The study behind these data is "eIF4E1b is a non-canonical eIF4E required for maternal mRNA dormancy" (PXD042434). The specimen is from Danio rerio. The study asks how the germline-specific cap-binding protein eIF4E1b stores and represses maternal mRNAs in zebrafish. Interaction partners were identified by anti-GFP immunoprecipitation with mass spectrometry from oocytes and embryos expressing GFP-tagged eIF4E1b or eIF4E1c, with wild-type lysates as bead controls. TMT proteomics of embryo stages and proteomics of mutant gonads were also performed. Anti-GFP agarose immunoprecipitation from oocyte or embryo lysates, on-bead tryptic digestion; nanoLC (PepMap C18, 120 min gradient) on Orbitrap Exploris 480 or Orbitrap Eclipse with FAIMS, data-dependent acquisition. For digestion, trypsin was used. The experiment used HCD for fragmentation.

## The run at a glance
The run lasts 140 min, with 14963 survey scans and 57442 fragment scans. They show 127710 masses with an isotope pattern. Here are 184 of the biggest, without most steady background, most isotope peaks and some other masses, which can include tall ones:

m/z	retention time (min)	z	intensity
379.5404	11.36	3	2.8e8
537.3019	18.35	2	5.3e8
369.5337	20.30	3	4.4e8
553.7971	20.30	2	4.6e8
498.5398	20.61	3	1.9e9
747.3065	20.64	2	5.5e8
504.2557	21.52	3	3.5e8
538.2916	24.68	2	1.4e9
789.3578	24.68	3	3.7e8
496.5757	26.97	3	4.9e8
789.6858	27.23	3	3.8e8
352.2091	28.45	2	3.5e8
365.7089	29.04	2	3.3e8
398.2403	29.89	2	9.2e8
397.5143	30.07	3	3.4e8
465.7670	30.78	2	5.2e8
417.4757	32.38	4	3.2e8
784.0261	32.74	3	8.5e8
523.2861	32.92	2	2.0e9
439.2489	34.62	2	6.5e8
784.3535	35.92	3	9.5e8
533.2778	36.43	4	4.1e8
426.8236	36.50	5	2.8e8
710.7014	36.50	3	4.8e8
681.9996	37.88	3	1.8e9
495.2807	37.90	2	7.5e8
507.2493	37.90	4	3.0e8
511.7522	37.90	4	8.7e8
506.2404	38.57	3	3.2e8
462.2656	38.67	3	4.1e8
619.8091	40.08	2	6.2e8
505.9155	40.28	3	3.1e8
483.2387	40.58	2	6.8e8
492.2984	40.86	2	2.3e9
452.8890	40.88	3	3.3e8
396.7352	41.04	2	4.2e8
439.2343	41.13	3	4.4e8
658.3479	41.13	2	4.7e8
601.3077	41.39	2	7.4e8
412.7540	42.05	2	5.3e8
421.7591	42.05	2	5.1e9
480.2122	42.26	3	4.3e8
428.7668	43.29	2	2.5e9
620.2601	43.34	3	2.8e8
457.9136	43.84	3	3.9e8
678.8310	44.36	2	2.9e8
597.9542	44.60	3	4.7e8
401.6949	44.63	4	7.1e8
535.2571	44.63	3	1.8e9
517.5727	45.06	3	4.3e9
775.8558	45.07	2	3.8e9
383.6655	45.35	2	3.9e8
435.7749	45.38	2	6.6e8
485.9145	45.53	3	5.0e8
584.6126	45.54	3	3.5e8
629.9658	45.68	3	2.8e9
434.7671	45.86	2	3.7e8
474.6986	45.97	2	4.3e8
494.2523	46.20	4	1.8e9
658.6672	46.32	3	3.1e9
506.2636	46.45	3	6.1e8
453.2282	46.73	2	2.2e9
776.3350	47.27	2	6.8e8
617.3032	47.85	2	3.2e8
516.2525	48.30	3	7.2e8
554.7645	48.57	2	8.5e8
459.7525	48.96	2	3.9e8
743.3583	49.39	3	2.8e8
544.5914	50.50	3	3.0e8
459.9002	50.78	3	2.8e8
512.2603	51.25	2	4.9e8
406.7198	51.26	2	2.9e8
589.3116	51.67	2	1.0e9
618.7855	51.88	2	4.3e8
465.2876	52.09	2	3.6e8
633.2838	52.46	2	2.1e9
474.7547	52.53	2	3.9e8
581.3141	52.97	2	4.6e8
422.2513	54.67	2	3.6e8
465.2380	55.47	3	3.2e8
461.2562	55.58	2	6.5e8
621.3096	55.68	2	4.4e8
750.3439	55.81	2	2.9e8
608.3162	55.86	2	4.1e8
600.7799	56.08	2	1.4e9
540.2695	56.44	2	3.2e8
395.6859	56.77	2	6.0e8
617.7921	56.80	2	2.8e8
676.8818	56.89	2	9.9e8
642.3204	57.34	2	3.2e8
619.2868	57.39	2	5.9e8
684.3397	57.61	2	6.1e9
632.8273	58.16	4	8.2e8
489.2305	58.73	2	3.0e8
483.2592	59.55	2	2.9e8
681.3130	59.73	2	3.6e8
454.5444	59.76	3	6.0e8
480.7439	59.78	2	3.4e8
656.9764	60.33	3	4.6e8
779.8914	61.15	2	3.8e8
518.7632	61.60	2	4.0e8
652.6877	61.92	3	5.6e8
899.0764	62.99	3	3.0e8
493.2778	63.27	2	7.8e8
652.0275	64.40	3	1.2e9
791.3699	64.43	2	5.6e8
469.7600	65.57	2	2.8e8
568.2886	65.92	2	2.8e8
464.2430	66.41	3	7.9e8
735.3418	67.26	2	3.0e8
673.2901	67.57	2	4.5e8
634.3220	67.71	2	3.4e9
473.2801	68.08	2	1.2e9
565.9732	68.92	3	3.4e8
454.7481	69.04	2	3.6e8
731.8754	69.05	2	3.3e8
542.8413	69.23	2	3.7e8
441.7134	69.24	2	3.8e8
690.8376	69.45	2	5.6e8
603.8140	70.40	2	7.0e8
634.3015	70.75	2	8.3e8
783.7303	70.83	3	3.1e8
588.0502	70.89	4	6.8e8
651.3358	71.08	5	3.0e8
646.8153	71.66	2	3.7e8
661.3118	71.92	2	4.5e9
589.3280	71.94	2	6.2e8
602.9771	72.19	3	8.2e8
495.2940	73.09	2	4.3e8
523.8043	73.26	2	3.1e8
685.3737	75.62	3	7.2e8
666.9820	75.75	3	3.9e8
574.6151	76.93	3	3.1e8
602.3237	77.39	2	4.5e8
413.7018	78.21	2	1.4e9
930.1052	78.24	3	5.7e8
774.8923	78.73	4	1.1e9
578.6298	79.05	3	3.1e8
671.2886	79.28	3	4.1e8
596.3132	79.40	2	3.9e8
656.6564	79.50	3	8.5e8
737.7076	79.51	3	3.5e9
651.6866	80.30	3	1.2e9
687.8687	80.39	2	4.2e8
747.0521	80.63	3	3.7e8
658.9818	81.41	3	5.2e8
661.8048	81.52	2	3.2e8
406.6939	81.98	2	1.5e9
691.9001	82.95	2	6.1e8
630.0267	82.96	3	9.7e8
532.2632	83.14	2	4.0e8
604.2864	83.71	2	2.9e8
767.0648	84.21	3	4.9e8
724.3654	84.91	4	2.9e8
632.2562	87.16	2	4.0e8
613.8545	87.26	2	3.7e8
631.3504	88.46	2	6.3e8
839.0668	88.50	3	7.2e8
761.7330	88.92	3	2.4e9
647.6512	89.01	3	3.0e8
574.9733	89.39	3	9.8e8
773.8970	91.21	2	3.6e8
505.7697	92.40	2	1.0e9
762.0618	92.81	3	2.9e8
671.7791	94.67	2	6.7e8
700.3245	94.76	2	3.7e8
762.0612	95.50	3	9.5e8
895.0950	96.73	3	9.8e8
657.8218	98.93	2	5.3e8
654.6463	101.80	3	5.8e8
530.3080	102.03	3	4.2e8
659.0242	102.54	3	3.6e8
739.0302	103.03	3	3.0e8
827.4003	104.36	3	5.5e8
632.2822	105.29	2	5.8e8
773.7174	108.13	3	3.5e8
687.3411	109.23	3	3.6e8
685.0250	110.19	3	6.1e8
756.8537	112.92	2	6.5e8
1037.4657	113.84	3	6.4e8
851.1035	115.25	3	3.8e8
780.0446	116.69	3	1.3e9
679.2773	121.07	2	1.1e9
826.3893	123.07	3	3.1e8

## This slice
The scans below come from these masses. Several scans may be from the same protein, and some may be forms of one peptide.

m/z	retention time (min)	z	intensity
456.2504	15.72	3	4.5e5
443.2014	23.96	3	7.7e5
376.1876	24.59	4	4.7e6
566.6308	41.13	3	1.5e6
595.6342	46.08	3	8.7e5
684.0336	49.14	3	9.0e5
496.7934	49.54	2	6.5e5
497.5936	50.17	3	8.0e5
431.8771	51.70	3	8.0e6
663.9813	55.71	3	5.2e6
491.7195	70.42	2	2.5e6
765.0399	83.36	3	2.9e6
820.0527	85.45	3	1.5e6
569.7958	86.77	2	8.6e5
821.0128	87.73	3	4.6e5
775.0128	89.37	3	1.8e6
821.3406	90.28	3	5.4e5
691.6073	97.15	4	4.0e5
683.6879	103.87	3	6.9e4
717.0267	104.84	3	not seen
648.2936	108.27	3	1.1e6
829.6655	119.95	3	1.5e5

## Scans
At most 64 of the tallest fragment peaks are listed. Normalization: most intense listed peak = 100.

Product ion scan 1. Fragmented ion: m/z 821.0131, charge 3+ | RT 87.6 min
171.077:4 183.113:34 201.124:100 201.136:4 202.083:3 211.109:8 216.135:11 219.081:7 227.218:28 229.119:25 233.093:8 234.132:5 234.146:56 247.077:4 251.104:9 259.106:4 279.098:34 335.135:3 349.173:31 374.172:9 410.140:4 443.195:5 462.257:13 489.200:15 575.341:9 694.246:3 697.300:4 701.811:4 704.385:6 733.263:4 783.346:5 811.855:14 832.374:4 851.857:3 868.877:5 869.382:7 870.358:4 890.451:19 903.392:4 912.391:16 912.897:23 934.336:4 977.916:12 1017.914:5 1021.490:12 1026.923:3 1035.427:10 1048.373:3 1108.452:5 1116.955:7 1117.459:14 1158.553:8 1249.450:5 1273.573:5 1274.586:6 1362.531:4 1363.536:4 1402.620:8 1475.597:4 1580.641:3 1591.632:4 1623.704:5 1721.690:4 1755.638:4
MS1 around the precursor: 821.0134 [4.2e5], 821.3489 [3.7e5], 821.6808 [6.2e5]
Peptide call: EVYDMSNGYEDHMADELIDSK, very strong
From: ELAV-like protein 1a isoform X1 (elavl1a, A0AC58GEJ1)
Fragment annotation: 234.15: y2, 349.17: y3, 462.26: y4, 575.34: y5, 704.39: y6, 890.45: y8, 1021.49: y9, 1158.55: y10, 1273.57: y11, 1402.62: y12, 701.81: y12^2, 783.35: y13^2, 811.86: y14^2, 868.88: y15^2, 912.39: y16^2, 977.92: y17^2, 1035.43: y18^2, 1116.96: y19^2, 229.12: b2, 216.14: y2-H2O, 903.39: y16-H2O^2, 1026.92: y18-NH3^2, 1108.45: y19-NH3^2, 211.11: b2-H2O, 374.17: b3-H2O, 489.20: b4-H2O, 201.12: a2, 202.08: int. SN, 219.08: int. MS, 247.08: int. DM, 251.10: int. YD-CO, 259.11: int. SNG, 279.10: int. YD, 335.14: int. NGY, 410.14: int. YDM, 869.38: y15^2+i, 912.90: y16^2+i, 1117.46: y19^2+i, 1274.59: y11+i

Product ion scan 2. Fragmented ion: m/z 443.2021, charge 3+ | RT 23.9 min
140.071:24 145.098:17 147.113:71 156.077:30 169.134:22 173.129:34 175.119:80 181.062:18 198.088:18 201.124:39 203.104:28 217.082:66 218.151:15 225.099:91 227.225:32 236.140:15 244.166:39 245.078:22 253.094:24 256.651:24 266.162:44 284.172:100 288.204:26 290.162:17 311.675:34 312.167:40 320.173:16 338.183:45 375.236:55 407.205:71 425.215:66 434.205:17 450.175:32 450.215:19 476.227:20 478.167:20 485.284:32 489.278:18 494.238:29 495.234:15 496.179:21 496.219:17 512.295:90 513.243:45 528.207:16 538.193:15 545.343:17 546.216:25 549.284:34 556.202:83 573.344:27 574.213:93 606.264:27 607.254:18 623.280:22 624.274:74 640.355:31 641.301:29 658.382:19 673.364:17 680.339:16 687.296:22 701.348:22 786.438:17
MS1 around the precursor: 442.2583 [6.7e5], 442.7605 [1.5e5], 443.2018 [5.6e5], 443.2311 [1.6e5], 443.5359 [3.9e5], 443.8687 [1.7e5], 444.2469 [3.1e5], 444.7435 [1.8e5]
Peptide call: HSISC[+45.9877]LQNDHK, strong
From: 26S proteasome non-ATPase regulatory subunit 9 (psmd9, F1R7L1)
Fragment annotation: 147.11: y1, 284.17: y2, 513.24: y4, 641.30: y5, 225.10: b2, 338.18: b3, 425.22: b4, 574.21: b5, 687.30: b6, 266.16: y2-H2O, 495.23: y4-H2O, 496.22: y4-NH3, 624.27: y5-NH3, 320.17: b3-H2O, 407.21: b4-H2O, 556.20: b5-H2O, 546.22: a5

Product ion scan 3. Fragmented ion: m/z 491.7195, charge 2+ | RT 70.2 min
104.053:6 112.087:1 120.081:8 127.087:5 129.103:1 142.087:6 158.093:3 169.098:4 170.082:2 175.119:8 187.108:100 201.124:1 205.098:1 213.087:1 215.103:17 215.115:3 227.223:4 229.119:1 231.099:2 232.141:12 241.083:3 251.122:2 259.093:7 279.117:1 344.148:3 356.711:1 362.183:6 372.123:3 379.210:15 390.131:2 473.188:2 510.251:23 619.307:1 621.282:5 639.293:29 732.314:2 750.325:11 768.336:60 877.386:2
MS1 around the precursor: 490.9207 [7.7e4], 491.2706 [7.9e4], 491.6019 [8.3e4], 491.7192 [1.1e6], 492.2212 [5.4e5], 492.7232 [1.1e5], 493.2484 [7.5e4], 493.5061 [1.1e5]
Peptide call: DVEEMFGR, very strong
From: ELAV-like protein 1a isoform X1 (elavl1a, A0AC58GEJ1)
Fragment annotation: 175.12: y1, 232.14: y2, 379.21: y3, 510.25: y4, 639.29: y5, 768.34: y6, 215.10: b2, 344.15: b3, 473.19: b4, 158.09: y1-NH3, 215.12: y2-NH3, 362.18: y3-NH3, 621.28: y5-H2O, 750.33: y6-H2O, 187.11: a2, 201.12: int. VE-CO, 205.10: int. FG, 229.12: int. VE, 231.10: int. EE-CO, 241.08: int. EE-H2O, 251.12: int. MF-CO, 259.09: int. EE, 279.12: int. MF, 372.12: int. EEM-H2O, 390.13: int. EEM, 104.05: imm M, 112.09: imm R-NH3, 120.08: imm F

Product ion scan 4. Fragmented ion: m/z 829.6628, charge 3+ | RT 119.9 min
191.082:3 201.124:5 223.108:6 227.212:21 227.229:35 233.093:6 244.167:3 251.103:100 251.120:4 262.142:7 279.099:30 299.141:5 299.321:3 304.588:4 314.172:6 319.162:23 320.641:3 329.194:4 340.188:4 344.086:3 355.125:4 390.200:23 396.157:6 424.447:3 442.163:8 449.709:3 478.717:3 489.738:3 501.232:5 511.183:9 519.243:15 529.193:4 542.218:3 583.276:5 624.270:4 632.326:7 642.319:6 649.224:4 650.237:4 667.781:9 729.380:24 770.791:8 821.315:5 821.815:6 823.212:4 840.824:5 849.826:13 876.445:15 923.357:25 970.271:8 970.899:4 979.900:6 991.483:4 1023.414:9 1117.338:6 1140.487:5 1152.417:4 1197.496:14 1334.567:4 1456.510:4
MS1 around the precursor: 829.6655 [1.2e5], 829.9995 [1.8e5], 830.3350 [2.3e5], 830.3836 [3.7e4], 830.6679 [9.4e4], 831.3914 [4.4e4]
Peptide call: DYYSLFGTGC[+45.9877]HGC[+45.9877]DFPIEAGDK, strong
From: PDZ and LIM domain protein 5b isoform 2 (pdlim5b, Q7ZVC1)
Fragment annotation: 262.14: y2, 319.16: y3, 390.20: y4, 519.24: y5, 632.33: y6, 729.38: y7, 876.45: y8, 991.48: y9, 1197.50: y11, 1334.57: y12, 667.78: y12^2, 770.79: y14^2, 821.32: y15^2, 849.83: y16^2, 923.36: y17^2, 979.90: y18^2, 1023.41: y19^2, 279.10: b2, 442.16: b3, 529.19: b4, 501.23: y5-H2O, 251.12: y5-H2O^2, 840.82: y16-H2O^2, 970.90: y18-H2O^2, 511.18: b4-H2O, 624.27: b5-H2O, 251.10: a2, 201.12: int. SL, 314.17: int. IEA, 340.19: int. PIE, 344.09: int. GC[+45.9877]H, 583.28: int. PIEAGD, 821.82: y15^2+i

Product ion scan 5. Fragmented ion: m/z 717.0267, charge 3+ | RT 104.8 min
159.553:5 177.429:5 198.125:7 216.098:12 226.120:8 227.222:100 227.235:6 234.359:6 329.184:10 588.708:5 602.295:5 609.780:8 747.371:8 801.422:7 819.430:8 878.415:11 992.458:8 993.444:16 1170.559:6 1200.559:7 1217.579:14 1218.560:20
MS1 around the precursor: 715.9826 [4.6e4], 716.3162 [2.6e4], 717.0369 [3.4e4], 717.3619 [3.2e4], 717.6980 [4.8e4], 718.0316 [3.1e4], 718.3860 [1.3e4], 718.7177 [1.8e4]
Peptide call: TNLIVNYLPQN[Deamidated]MSQDELR, moderate; TNLIVN[Deamidated]YLPQNMSQDELR, very weak; TNLIVNYLPQ[Deamidated]NMSQDELR, very weak
From: ELAV-like protein 1a isoform X1 (elavl1a, A0AC58GEJ1)
Fragment annotation (best match): 747.37: y6, 878.42: y7, 993.44: y8, 1218.56: y10, 609.78: y10^2, 216.10: b2, 329.18: b3, 1200.56: y10-H2O, 801.42: b7-NH3

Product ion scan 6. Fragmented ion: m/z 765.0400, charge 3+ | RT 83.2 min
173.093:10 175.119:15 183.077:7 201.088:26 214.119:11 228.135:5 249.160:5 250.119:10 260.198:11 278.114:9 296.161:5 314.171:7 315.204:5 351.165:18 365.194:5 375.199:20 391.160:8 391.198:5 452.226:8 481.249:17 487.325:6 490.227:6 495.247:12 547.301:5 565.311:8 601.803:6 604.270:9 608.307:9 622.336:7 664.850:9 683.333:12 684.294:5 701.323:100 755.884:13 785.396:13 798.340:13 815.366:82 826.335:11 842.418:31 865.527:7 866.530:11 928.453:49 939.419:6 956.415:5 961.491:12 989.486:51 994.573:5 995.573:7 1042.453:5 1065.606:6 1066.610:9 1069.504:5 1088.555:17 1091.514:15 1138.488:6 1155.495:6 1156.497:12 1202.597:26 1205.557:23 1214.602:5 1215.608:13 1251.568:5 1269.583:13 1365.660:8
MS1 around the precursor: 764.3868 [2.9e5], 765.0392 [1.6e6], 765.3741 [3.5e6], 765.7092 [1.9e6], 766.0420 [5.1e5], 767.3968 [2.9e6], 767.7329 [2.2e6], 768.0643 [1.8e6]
Peptide call: VAGHSLGYGFVNYLNPNDAER, very strong
From: ELAV-like protein 1a isoform X1 (elavl1a, A0AC58GEJ1)
Fragment annotation: 175.12: y1, 375.20: y3, 490.23: y4, 604.27: y5, 701.32: y6, 351.17: y6^2, 815.37: y7, 928.45: y8, 1091.51: y9, 1205.56: y10, 228.14: b3, 365.19: b4, 452.23: b5, 565.31: b6, 622.34: b7, 785.40: b8, 842.42: b9, 989.49: b10, 495.25: b10^2, 1088.56: b11, 1202.60: b12, 601.80: b12^2, 1365.66: b13, 683.33: b13^2, 684.29: y6-NH3, 798.34: y7-NH3, 547.30: b6-H2O, 961.49: a10, 173.09: int. AE-CO, 183.08: int. AE-H2O, 201.09: int. AE, 214.12: int. VN, 250.12: int. NY-CO, 278.11: int. NY, 391.20: int. NYL

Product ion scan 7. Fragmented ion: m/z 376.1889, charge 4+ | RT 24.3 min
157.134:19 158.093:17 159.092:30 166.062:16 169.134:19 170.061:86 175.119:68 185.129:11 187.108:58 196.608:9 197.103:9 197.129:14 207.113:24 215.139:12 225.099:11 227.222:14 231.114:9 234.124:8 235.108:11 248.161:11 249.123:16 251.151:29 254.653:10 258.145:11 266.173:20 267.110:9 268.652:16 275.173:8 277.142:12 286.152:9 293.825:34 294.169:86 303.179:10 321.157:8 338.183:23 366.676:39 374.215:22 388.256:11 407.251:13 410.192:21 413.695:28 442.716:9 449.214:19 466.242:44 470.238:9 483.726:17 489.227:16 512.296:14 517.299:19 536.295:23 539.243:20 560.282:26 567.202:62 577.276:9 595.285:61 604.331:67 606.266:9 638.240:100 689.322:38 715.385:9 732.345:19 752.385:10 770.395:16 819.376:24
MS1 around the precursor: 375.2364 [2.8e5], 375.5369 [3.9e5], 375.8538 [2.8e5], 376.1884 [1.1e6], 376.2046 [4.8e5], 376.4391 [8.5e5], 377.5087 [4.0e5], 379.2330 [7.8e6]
Peptide call: RHLEFSHEQYR, very strong
From: N-acetylneuraminate-9-phosphate synthase (nansa, Q6P0K4)
Fragment annotation: 175.12: y1, 338.18: y2, 466.24: y3, 595.29: y4, 732.35: y5, 366.68: y5^2, 819.38: y6, 410.19: y6^2, 483.73: y7^2, 449.21: y10^3, 294.17: b2, 407.25: b3, 536.30: b4, 268.65: b4^2, 770.40: b6, 158.09: y1-NH3, 321.16: y2-NH3, 577.28: y4-H2O, 539.24: y8-H2O^2, 277.14: b2-NH3, 752.39: b6-H2O, 266.17: a2

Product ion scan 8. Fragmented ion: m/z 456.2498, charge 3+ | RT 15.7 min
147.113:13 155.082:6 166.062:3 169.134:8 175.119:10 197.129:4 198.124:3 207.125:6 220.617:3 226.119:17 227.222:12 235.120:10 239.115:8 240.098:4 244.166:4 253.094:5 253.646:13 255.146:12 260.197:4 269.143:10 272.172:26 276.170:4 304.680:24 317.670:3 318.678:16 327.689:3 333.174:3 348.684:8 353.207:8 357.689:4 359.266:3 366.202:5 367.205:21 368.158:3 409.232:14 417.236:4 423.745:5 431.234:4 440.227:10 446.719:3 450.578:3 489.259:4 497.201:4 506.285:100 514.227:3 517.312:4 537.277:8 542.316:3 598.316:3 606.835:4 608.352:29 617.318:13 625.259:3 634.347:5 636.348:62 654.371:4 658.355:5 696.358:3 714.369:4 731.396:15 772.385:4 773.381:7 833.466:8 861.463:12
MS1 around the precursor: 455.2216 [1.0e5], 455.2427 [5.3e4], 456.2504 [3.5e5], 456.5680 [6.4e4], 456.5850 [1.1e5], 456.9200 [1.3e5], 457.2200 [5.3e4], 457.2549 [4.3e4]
Peptide call: GPERPVPQPHPR, very strong
From: PDZ and LIM domain protein 5b isoform 2 (pdlim5b, Q7ZVC1)
Fragment annotation: 175.12: y1, 272.17: y2, 409.23: y3, 506.29: y4, 253.65: y4^2, 634.35: y5, 731.40: y6, 366.20: y6^2, 542.32: y9^2, 606.84: y10^2, 155.08: b2, 440.23: b4, 220.62: b4^2, 537.28: b5, 269.14: b5^2, 636.35: b6, 318.68: b6^2, 367.21: b7^2, 861.46: b8, 431.23: b8^2, 255.15: y2-NH3, 489.26: y4-NH3, 617.32: y5-NH3, 714.37: y6-NH3, 357.69: y6-NH3^2, 598.32: y10-NH3^2, 608.35: a6, 833.47: a8, 450.58: parent-NH3^3, 169.13: int. PV-CO, 197.13: int. PV, 198.12: int. PQ-CO, 207.13: int. PH-CO, 226.12: int. PQ, 235.12: int. PH

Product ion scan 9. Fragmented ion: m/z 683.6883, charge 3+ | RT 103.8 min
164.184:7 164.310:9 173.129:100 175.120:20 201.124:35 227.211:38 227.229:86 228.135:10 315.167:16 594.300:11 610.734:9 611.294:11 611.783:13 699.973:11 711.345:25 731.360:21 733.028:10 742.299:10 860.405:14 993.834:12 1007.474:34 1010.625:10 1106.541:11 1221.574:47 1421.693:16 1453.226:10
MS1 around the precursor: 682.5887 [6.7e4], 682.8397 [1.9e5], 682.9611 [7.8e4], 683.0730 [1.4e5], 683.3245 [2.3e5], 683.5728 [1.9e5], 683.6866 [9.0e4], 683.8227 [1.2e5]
Peptide call: SILNSITVDVFEHQGSFR, very strong
From: Origin recognition complex subunit 2 (orc2, Q08BP8)
Fragment annotation: 175.12: y1, 594.30: y5, 731.36: y6, 860.41: y7, 1007.47: y8, 1106.54: y9, 1221.57: y10, 611.29: y10^2, 1421.69: y12, 711.35: y12^2, 201.12: b2, 173.13: a2, 228.14: int. LN, 315.17: int. LNS

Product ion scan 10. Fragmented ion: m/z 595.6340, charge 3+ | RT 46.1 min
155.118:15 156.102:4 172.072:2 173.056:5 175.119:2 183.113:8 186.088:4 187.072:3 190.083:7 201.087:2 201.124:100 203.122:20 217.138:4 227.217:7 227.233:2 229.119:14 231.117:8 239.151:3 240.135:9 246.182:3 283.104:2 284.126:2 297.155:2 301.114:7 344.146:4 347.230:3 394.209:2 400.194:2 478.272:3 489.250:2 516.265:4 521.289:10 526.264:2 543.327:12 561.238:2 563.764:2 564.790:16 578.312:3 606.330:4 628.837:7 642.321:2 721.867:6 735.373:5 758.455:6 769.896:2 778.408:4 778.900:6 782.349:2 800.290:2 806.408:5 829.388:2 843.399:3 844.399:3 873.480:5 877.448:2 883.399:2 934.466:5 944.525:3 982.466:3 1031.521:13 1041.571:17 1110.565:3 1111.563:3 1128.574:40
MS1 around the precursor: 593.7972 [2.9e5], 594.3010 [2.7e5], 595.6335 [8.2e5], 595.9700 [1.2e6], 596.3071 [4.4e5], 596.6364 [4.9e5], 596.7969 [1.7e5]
Peptide call: DLN[Deamidated]GQKPPGAAEQMTVK, strong; DLNGQ[Deamidated]KPPGAAEQMTVK, very weak
From: ELAV-like protein 1a isoform X1 (elavl1a, A0AC58GEJ1)
Fragment annotation (best match): 246.18: y2, 347.23: y3, 478.27: y4, 606.33: y5, 735.37: y6, 806.41: y7, 877.45: y8, 934.47: y9, 1031.52: y10, 516.27: y10^2, 1128.57: y11, 564.79: y11^2, 628.84: y12^2, 778.90: y15^2, 229.12: b2, 344.15: b3, 1110.57: y11-H2O, 201.12: a2, 173.06: int. N[Deamidated]G, 186.09: int. GQ, 201.09: int. AE, 297.16: int. PGAA, 301.11: int. N[Deamidated]GQ, 394.21: int. PPGAA, 1111.56: y11-H2O+i

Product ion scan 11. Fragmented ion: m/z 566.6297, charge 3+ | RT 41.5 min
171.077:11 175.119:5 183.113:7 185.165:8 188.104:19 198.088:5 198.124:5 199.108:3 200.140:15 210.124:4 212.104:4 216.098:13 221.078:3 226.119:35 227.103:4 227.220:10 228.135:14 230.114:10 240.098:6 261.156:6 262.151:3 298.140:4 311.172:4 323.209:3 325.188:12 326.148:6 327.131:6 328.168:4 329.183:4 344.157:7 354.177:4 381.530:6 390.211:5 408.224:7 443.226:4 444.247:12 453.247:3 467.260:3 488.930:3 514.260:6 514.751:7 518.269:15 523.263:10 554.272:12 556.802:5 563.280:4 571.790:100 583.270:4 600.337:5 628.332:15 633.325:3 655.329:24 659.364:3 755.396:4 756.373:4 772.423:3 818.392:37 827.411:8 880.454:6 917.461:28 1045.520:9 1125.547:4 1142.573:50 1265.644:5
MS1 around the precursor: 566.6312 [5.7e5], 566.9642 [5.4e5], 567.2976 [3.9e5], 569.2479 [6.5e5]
Peptide call: NTQVIPQVYHQQSR, very strong
From: ELAV-like protein 1a isoform X1 (elavl1a, A0AC58GEJ1)
Fragment annotation: 175.12: y1, 262.15: y2, 390.21: y3, 518.27: y4, 655.33: y5, 328.17: y5^2, 818.39: y6, 917.46: y7, 1045.52: y8, 523.26: y8^2, 1142.57: y9, 571.79: y9^2, 628.33: y10^2, 216.10: b2, 344.16: b3, 443.23: b4, 514.26: y8-H2O^2, 514.75: y8-NH3^2, 1125.55: y9-NH3, 563.28: y9-NH3^2, 198.09: b2-H2O, 326.15: b3-H2O, 327.13: b3-NH3, 188.10: a2, 198.12: int. PQ-CO, 200.14: int. QV-CO, 212.10: int. TQ-H2O, 226.12: int. PQ, 228.14: int. QV, 230.11: int. TQ, 311.17: int. TQV-H2O, 325.19: int. PQV, 329.18: int. TQV

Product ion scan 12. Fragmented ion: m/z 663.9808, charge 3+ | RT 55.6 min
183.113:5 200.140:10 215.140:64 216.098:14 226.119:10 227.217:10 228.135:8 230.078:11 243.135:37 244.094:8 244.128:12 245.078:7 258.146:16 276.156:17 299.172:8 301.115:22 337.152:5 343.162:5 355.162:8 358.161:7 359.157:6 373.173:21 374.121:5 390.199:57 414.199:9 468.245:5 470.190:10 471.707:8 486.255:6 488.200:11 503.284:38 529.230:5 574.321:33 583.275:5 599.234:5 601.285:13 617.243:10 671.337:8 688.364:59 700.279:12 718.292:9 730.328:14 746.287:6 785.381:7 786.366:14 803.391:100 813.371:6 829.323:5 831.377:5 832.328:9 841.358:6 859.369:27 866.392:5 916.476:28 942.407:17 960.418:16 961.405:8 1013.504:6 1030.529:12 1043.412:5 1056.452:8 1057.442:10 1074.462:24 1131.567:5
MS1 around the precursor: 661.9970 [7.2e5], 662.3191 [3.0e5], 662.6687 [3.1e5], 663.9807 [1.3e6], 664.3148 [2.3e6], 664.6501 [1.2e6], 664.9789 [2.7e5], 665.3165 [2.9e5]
Peptide call: LEDKDEETNLDNALNEK, very strong
From: Monocarboxylate transporter 1b isoform X1 (slc16a1b, A0AC58G6H7)
Fragment annotation: 276.16: y2, 390.20: y3, 503.28: y4, 574.32: y5, 688.36: y6, 803.39: y7, 916.48: y8, 1131.57: y10, 243.14: b2, 358.16: b3, 486.26: b4, 601.29: b5, 730.33: b6, 859.37: b7, 960.42: b8, 1074.46: b9, 258.15: y2-H2O, 373.17: y3-NH3, 671.34: y6-NH3, 785.38: y7-H2O, 786.37: y7-NH3, 468.25: b4-H2O, 583.28: b5-H2O, 841.36: b7-H2O, 942.41: b8-H2O, 471.71: b8-H2O^2, 1056.45: b9-H2O, 1057.44: b9-NH3, 215.14: a2, 831.38: a7, 200.14: int. NL-CO, 216.10: int. TN, 228.14: int. NL, 230.08: int. DN, 244.09: int. NE, 244.13: int. DK, 245.08: int. ED, 299.17: int. NAL, 301.12: int. DNA, 343.16: int. NLD, 359.16: int. DKD, 374.12: int. DEE, 414.20: int. LDNA, 488.20: int. EDKD

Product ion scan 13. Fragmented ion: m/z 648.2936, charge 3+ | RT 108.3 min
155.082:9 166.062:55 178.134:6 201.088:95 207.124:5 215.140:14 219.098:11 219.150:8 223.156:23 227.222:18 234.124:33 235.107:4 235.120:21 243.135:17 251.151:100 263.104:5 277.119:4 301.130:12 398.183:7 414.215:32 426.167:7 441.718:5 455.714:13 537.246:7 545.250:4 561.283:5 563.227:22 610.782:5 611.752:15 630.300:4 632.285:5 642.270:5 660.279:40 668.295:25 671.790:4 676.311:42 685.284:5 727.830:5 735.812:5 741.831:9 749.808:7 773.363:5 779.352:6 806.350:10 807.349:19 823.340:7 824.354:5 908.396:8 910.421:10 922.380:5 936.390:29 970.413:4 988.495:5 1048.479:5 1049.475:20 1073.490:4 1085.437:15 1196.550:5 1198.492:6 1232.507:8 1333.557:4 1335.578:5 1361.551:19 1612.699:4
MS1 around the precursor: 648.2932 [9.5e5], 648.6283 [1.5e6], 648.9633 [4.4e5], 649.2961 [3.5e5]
Peptide call: IHYFDPHYFDFELEA, very strong
From: Eukaryotic translation initiation factor 3 subunit I (eif3i, Q7ZV55)
Fragment annotation: 219.10: y2, 251.15: b2, 414.22: b3, 561.28: b4, 676.31: b5, 773.36: b6, 910.42: b7, 455.71: b7^2, 1073.49: b8, 537.25: b8^2, 610.78: b9^2, 1335.58: b10, 668.30: b10^2, 741.83: b11^2, 806.35: b12^2, 201.09: y2-H2O, 223.16: a2, 207.12: int. PH-CO, 215.14: int. EL-CO, 235.11: int. FD-CO, 235.12: int. PH, 243.14: int. EL, 263.10: int. FD, 277.12: int. FE, 301.13: int. HY, 398.18: int. PHY, 426.17: int. YFD, 545.25: int. PHYF, 563.23: int. HYFD, 660.28: int. PHYFD, 807.35: int. PHYFDF

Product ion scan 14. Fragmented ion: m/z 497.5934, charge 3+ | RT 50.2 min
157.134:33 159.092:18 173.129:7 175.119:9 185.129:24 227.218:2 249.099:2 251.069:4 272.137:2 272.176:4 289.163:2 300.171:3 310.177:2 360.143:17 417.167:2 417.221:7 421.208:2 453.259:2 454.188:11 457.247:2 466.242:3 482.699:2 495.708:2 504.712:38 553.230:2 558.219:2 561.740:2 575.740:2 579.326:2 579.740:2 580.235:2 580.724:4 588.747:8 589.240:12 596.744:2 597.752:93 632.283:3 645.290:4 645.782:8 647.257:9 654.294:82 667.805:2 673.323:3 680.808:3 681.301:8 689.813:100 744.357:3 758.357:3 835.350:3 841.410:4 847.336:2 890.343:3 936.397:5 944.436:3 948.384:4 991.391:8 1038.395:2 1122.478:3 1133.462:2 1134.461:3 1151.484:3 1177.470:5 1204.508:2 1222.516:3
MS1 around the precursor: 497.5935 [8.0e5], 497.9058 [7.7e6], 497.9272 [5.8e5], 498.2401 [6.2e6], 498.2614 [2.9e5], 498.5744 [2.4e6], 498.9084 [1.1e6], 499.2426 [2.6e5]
Peptide call: TVQHLAPATDFYK, strong
From: Protein transport protein Sec24B isoform X1 (sec24b, A0ACD6B5M5)
Fragment annotation: 310.18: y2, 457.25: y3, 673.32: y5, 744.36: y6, 841.41: y7, 421.21: y7^2, 466.24: b4, 579.33: b5, 173.13: a2

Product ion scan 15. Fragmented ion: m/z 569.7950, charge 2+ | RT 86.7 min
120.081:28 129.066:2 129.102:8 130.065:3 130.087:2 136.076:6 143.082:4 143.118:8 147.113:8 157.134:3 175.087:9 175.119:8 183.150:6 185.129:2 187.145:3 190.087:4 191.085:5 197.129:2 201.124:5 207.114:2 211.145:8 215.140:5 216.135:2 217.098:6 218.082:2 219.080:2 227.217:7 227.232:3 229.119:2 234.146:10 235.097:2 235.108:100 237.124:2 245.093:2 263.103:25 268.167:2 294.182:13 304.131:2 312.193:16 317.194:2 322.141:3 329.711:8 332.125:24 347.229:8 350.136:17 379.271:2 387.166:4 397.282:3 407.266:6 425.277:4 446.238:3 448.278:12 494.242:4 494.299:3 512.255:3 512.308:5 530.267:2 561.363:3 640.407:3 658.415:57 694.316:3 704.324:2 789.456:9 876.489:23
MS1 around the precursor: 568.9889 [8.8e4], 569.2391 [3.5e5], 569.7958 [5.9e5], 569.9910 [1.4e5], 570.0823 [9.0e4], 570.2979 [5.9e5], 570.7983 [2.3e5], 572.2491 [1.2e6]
Peptide call: DFSMPLTISK, very strong
From: PDZ and LIM domain protein 5b isoform 2 (pdlim5b, Q7ZVC1)
Fragment annotation: 147.11: y1, 234.15: y2, 347.23: y3, 448.28: y4, 561.36: y5, 658.42: y6, 329.71: y6^2, 789.46: y7, 876.49: y8, 263.10: b2, 350.14: b3, 129.10: y1-H2O, 130.09: y1-NH3, 216.14: y2-H2O, 640.41: y6-H2O, 245.09: b2-H2O, 332.13: b3-H2O, 235.11: a2, 322.14: a3, 183.15: int. PL-CO, 187.15: int. LT-CO, 191.09: int. SM-CO, 197.13: int. LT-H2O, 201.12: int. IS, 211.15: int. PL, 215.14: int. LT, 219.08: int. SM, 294.18: int. PLT-H2O, 312.19: int. PLT, 425.28: int. PLTI, 512.31: int. PLTIS, 120.08: imm F

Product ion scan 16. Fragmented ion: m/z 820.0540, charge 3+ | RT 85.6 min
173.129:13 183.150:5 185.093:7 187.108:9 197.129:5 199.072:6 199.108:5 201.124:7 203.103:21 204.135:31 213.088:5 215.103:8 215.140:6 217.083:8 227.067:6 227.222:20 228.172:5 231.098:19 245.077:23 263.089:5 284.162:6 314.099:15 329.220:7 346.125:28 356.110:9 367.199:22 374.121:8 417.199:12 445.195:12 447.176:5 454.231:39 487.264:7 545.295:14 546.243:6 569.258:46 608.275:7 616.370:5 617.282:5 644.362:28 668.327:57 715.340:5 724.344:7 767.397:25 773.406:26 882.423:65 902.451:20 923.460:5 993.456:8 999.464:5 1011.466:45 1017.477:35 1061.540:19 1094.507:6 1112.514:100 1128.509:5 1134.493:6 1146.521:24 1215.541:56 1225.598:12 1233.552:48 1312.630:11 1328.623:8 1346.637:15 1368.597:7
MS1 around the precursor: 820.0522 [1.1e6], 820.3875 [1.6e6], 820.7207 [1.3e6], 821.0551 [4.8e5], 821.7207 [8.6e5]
Peptide call: KVTTDVEEDESITEDVVDSYGK, very strong
From: N-acetylneuraminate-9-phosphate synthase (nansa, Q6P0K4)
Fragment annotation: 204.14: y2, 367.20: y3, 454.23: y4, 569.26: y5, 668.33: y6, 767.40: y7, 882.42: y8, 1011.47: y9, 1112.51: y10, 1225.60: y11, 1312.63: y12, 228.17: b2, 329.22: b3, 545.30: b5, 644.36: b6, 773.41: b7, 902.45: b8, 1017.48: b9, 1146.52: b10, 1233.55: b11, 617.28: b11^2, 1346.64: b12, 724.34: b13^2, 187.11: y2-NH3, 993.46: y9-H2O, 1094.51: y10-H2O, 999.46: b9-H2O, 1128.51: b10-H2O, 1215.54: b11-H2O, 608.28: b11-H2O^2, 1328.62: b12-H2O, 715.34: b13-H2O^2, 616.37: a6, 173.13: int. VT-CO, 185.09: int. TT-H2O, 197.13: int. IT-H2O, 199.07: int. TD-H2O, 201.12: int. VT, 203.10: int. TT, 213.09: int. TE-H2O, 215.10: int. DV, 215.14: int. IT, 217.08: int. TD, 227.07: int. ED-H2O, 231.10: int. TE, 245.08: int. ED, 346.13: int. TED, 356.11: int. EED-H2O, 374.12: int. EED, 417.20: int. VTTD, 445.20: int. TDVE

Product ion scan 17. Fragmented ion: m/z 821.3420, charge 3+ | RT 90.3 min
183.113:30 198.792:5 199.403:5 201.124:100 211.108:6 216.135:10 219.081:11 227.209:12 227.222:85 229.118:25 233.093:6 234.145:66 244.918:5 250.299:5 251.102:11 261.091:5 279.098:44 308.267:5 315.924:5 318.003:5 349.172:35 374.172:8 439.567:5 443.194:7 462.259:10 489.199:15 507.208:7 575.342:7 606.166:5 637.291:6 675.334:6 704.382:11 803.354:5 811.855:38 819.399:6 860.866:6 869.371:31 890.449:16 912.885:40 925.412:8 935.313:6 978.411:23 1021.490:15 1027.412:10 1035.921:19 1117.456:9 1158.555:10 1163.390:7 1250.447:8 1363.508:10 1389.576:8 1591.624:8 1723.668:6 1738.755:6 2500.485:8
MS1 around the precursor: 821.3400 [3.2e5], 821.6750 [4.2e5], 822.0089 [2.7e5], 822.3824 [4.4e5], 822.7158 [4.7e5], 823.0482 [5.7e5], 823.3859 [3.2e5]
Relative to scan 1, this peptide measures about 0.99 Da heavier. Shared peaks include scan 1's y3, y4, y5, y6, y8, y9, y10 and y14^2. Shifted by that mass, divided by the ion's charge: scan 1's y15^2 to 869.37, y16^2 to 912.89, y17^2 to 978.41, y18^2 to 1035.92, y19^2 to 1117.46.
Peptide call: EVYDMSN[Deamidated]GYEDHMADELIDSK, very strong
From: ELAV-like protein 1a isoform X1 (elavl1a, A0AC58GEJ1)
Fragment annotation: 234.15: y2, 349.17: y3, 462.26: y4, 575.34: y5, 704.38: y6, 890.45: y8, 1021.49: y9, 1158.56: y10, 637.29: y11^2, 811.86: y14^2, 869.37: y15^2, 912.89: y16^2, 978.41: y17^2, 1035.92: y18^2, 1117.46: y19^2, 229.12: b2, 507.21: b4, 216.14: y2-H2O, 860.87: y15-NH3^2, 1027.41: y18-NH3^2, 211.11: b2-H2O, 374.17: b3-H2O, 489.20: b4-H2O, 201.12: a2, 219.08: int. MS, 251.10: int. YD-CO, 279.10: int. YD

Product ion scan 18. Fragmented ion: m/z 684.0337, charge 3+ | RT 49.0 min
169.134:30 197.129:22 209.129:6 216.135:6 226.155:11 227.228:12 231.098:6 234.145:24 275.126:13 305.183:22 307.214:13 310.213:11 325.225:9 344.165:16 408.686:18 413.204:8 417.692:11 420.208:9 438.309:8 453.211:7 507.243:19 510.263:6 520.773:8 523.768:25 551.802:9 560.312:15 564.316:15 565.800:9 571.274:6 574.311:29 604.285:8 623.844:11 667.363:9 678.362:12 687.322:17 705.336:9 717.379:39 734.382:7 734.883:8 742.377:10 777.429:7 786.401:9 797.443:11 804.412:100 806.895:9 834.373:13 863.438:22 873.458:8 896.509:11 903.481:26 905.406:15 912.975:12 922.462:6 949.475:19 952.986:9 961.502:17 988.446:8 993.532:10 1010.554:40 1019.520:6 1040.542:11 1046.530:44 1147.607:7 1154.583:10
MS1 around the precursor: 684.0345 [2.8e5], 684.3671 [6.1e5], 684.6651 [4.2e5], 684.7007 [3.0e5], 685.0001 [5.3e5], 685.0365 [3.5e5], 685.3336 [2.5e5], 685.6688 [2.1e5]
Peptide call: KPVLETEVNHVSPLSDASK, very strong
From: PDZ and LIM domain protein 5b isoform 2 (pdlim5b, Q7ZVC1)
Fragment annotation: 234.15: y2, 305.18: y3, 420.21: y4, 507.24: y5, 717.38: y7, 804.41: y8, 903.48: y9, 1040.54: y10, 520.77: y10^2, 1154.58: y11, 742.38: y14^2, 806.90: y15^2, 863.44: y16^2, 912.98: y17^2, 961.50: y18^2, 226.16: b2, 325.23: b3, 438.31: b4, 797.44: b7, 896.51: b8, 1010.55: b9, 1147.61: b10, 574.31: b10^2, 623.84: b11^2, 667.36: b12^2, 873.46: b16^2, 216.14: y2-H2O, 786.40: y8-H2O, 952.99: y18-NH3^2, 209.13: b2-NH3, 307.21: b3-H2O, 993.53: b9-NH3, 565.80: b10-NH3^2, 678.36: parent-NH3^3, 169.13: int. PV-CO, 197.13: int. PV, 231.10: int. ET, 310.21: int. PVL, 413.20: int. PLSD, 571.27: int. PLSDAS

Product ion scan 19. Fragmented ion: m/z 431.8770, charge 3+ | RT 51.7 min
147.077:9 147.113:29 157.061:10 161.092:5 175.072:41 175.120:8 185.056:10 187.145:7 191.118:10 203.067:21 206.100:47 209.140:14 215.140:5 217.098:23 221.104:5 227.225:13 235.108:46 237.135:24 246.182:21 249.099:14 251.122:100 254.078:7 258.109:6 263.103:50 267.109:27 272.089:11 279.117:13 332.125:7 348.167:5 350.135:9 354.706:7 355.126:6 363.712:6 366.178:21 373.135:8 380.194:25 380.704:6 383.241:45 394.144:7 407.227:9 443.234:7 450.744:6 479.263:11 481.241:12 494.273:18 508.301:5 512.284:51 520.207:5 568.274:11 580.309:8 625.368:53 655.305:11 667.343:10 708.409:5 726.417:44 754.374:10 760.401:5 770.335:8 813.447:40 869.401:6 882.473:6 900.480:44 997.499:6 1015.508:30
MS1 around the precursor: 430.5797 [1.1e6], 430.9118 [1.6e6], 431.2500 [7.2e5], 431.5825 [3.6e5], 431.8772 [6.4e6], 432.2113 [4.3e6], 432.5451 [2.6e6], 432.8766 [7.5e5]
Peptide call: MFDSSTLEHVK, very strong
From: Eukaryotic translation initiation factor 3 subunit I (eif3i, Q7ZV55)
Fragment annotation: 147.11: y1, 246.18: y2, 383.24: y3, 512.28: y4, 625.37: y5, 726.42: y6, 363.71: y6^2, 813.45: y7, 407.23: y7^2, 900.48: y8, 450.74: y8^2, 1015.51: y9, 279.12: b2, 394.14: b3, 494.27: y4-H2O, 708.41: y6-H2O, 354.71: y6-H2O^2, 882.47: y8-H2O, 997.50: y9-H2O, 251.12: a2, 147.08: int. SS-CO, 157.06: int. SS-H2O, 175.07: int. SS, 185.06: int. DS-H2O, 187.15: int. TL-CO, 203.07: int. DS, 209.14: int. HV-CO, 215.14: int. TL, 235.11: int. FD-CO, 237.14: int. HV, 249.10: int. EH-H2O, 263.10: int. FD, 267.11: int. EH, 332.13: int. FDS-H2O, 348.17: int. EHV-H2O, 350.14: int. FDS, 366.18: int. EHV, 380.19: int. LEH, 479.26: int. LEHV, 481.24: int. TLEH

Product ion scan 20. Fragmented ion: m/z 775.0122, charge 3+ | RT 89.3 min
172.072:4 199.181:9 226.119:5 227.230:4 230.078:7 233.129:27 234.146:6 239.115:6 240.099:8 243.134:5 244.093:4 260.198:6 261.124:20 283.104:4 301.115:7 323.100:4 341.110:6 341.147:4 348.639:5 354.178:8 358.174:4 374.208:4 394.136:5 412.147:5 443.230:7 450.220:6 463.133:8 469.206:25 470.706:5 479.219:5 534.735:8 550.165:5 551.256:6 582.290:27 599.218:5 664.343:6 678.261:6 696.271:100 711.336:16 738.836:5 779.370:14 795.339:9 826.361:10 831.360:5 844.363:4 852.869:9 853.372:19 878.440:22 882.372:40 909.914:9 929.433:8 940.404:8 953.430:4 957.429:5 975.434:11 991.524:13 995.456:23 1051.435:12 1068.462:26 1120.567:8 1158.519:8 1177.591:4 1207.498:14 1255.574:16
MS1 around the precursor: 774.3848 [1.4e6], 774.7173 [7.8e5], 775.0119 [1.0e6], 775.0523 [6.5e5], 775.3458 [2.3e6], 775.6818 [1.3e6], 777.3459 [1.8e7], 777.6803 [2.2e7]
Peptide call: DPQQIEDNQPYISVPC[+45.9877]SESK, strong
From: Eukaryotic translation initiation factor 3 subunit I (eif3i, Q7ZV55)
Fragment annotation: 234.15: y2, 450.22: y4, 599.22: y5, 696.27: y6, 348.64: y6^2, 795.34: y7, 882.37: y8, 995.46: y9, 1158.52: y10, 1255.57: y11, 341.15: b3, 469.21: b4, 582.29: b5, 711.34: b6, 826.36: b7, 940.40: b8, 1068.46: b9, 678.26: y6-H2O, 1051.44: b9-NH3, 226.12: int. PQ, 230.08: int. DN, 233.13: int. PY-CO, 243.13: int. IE, 261.12: int. PY, 354.18: int. PQQ, 374.21: int. PYI, 463.13: int. PC[+45.9877]SE, 550.17: int. PC[+45.9877]SES

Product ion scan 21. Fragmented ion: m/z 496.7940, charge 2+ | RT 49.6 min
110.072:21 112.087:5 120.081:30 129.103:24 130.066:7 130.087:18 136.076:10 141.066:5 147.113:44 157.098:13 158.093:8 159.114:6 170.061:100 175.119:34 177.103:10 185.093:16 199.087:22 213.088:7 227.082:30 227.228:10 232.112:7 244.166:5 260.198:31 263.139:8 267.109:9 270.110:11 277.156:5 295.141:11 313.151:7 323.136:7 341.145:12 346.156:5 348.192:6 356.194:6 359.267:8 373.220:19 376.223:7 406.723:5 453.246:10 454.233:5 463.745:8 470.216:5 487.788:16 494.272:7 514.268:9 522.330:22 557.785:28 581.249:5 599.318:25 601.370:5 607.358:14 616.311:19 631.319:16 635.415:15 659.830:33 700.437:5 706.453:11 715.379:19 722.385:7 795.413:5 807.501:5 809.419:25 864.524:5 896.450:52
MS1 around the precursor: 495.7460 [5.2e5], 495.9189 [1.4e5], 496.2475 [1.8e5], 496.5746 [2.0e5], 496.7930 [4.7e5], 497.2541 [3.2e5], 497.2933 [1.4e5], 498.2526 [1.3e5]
Peptide call: QGTAIYVIK, very strong
From: Angio-associated migratory cell protein (aamp, Q6NW65)
Fragment annotation: 147.11: y1, 260.20: y2, 359.27: y3, 522.33: y4, 635.42: y5, 706.45: y6, 807.50: y7, 864.52: y8, 129.10: y1-H2O, 130.09: y1-NH3, 270.11: b3-NH3, 341.15: b4-NH3, 453.25: b5-H2O, 454.23: b5-NH3, 616.31: b6-H2O, 715.38: b7-H2O, 158.09: a2, 487.79: parent-H2O^2, 348.19: int. AIY, 376.22: int. IYV, 136.08: imm Y

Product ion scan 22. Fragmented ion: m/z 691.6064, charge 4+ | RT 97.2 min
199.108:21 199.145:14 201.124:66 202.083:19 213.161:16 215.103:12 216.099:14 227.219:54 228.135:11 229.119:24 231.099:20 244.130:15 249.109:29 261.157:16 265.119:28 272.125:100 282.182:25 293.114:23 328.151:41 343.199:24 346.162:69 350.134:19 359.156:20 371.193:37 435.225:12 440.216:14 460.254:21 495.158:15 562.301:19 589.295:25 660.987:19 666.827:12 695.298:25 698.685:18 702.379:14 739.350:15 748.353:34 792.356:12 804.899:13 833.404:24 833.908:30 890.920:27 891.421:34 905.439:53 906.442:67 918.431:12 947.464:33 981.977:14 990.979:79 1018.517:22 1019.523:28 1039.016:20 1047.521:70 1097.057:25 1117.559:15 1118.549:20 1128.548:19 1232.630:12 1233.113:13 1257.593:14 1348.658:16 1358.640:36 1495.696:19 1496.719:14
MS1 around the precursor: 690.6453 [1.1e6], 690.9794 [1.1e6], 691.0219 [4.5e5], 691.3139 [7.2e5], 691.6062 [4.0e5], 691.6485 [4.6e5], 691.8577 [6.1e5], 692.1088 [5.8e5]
Peptide call: ISVGDVVLSIDGIHTEGMTHLEAQNK, very strong
From: PDZ and LIM domain protein 5b isoform 2 (pdlim5b, Q7ZVC1)
Fragment annotation: 261.16: y2, 460.25: y4, 589.30: y5, 702.38: y6, 1128.55: y10, 1257.59: y11, 1358.64: y12, 1495.70: y13, 748.35: y13^2, 804.90: y14^2, 833.40: y15^2, 890.92: y16^2, 947.46: y17^2, 990.98: y18^2, 660.99: y18^3, 1047.52: y19^2, 698.69: y19^3, 1097.06: y20^2, 201.12: b2, 244.13: y2-NH3, 739.35: y13-H2O^2, 981.98: y18-H2O^2, 1039.02: y19-NH3^2, 282.18: b3-H2O, 272.13: int. VGD, 359.16: int. SVGD, 371.19: int. VGDV, 833.91: y15^2+i, 891.42: y16^2+i

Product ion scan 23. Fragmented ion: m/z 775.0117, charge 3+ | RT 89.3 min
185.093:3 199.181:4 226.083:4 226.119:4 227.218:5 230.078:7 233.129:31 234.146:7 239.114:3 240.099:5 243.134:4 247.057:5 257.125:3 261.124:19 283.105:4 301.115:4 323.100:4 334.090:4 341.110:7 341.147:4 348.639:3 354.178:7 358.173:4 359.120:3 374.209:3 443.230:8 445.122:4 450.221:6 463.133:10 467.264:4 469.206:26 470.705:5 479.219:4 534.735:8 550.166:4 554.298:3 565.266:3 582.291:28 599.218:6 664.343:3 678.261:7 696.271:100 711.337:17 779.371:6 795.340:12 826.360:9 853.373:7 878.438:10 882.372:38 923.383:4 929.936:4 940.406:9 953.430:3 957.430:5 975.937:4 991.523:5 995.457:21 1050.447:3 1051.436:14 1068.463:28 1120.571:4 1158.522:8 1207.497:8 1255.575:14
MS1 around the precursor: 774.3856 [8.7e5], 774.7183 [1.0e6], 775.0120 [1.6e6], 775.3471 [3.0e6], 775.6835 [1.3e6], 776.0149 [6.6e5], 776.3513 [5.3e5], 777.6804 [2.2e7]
The same precursor as scan 20 and at about the same time. Recurring here: scan 20's y5, y6, y6^2, y7, y8, y9, y10 and y11.
Peptide call: DPQQIEDNQPYISVPC[+45.9877]SESK, strong
From: Eukaryotic translation initiation factor 3 subunit I (eif3i, Q7ZV55)
Fragment annotation: 234.15: y2, 450.22: y4, 599.22: y5, 696.27: y6, 348.64: y6^2, 795.34: y7, 882.37: y8, 995.46: y9, 1158.52: y10, 1255.58: y11, 341.15: b3, 469.21: b4, 582.29: b5, 711.34: b6, 826.36: b7, 940.41: b8, 1068.46: b9, 678.26: y6-H2O, 565.27: b5-NH3, 923.38: b8-NH3, 1050.45: b9-H2O, 1051.44: b9-NH3, 185.09: a2, 554.30: a5, 226.12: int. PQ, 230.08: int. DN, 233.13: int. PY-CO, 243.13: int. IE, 247.06: int. PC[+45.9877], 257.13: int. QQ, 261.12: int. PY, 334.09: int. PC[+45.9877]S, 341.11: int. EDN-H2O, 354.18: int. PQQ, 359.12: int. EDN, 374.21: int. PYI, 463.13: int. PC[+45.9877]SE, 467.26: int. PQQI, 550.17: int. PC[+45.9877]SES

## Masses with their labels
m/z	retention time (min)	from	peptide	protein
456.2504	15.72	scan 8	GPERPVPQPHPR	pdlim5b
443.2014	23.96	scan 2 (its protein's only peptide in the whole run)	HSISC[+45.9877]LQNDHK	psmd9 (rests on one peptide)
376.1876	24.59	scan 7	RHLEFSHEQYR	nansa
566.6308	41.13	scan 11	NTQVIPQVYHQQSR	elavl1a
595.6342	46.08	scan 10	DLN[Deamidated]GQKPPGAAEQMTVK (site uncertain)	elavl1a
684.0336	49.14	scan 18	KPVLETEVNHVSPLSDASK	pdlim5b
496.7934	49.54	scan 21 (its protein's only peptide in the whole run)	QGTAIYVIK	aamp (rests on one peptide)
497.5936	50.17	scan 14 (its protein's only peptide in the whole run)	TVQHLAPATDFYK	sec24b (rests on one peptide)
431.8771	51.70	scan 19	MFDSSTLEHVK	eif3i
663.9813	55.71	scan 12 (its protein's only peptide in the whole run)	LEDKDEETNLDNALNEK	slc16a1b (rests on one peptide)
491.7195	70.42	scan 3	DVEEMFGR	elavl1a
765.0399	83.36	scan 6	VAGHSLGYGFVNYLNPNDAER	elavl1a
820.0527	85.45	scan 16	KVTTDVEEDESITEDVVDSYGK	nansa
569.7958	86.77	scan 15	DFSMPLTISK	pdlim5b
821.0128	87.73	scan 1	EVYDMSNGYEDHMADELIDSK	elavl1a
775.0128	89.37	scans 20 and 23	DPQQIEDNQPYISVPC[+45.9877]SESK	eif3i
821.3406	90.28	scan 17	EVYDMSN[Deamidated]GYEDHMADELIDSK	elavl1a
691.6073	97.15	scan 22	ISVGDVVLSIDGIHTEGMTHLEAQNK	pdlim5b
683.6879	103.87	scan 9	SILNSITVDVFEHQGSFR	orc2
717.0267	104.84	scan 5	TNLIVNYLPQN[Deamidated]MSQDELR (uncertain)	elavl1a
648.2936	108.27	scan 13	IHYFDPHYFDFELEA	eif3i
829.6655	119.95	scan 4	DYYSLFGTGC[+45.9877]HGC[+45.9877]DFPIEAGDK	pdlim5b

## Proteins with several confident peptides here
- Scans 1, 3, 5, 6, 10, 11 and 17: 6 peptides of ELAV-like protein 1a isoform X1 (elavl1a, A0AC58GEJ1). These scans cover residues 13-51, 70-90, 135-142, 180-196 and 206-219 of its 340 residues.
- Scans 4, 8, 15, 18 and 22: 5 peptides of PDZ and LIM domain protein 5b isoform 2 (pdlim5b, Q7ZVC1). These scans cover residues 24-33, 45-70, 280-298, 419-430 and 561-582 of its 628 residues.
- Scans 7 and 16: 2 peptides of N-acetylneuraminate-9-phosphate synthase (nansa, Q6P0K4). These scans cover residues 86-96 and 334-355 of its 359 residues.
- Scans 13, 19, 20 and 23: 3 peptides of Eukaryotic translation initiation factor 3 subunit I (eif3i, Q7ZV55). These scans cover residues 129-148, 214-224 and 311-325 of its 325 residues.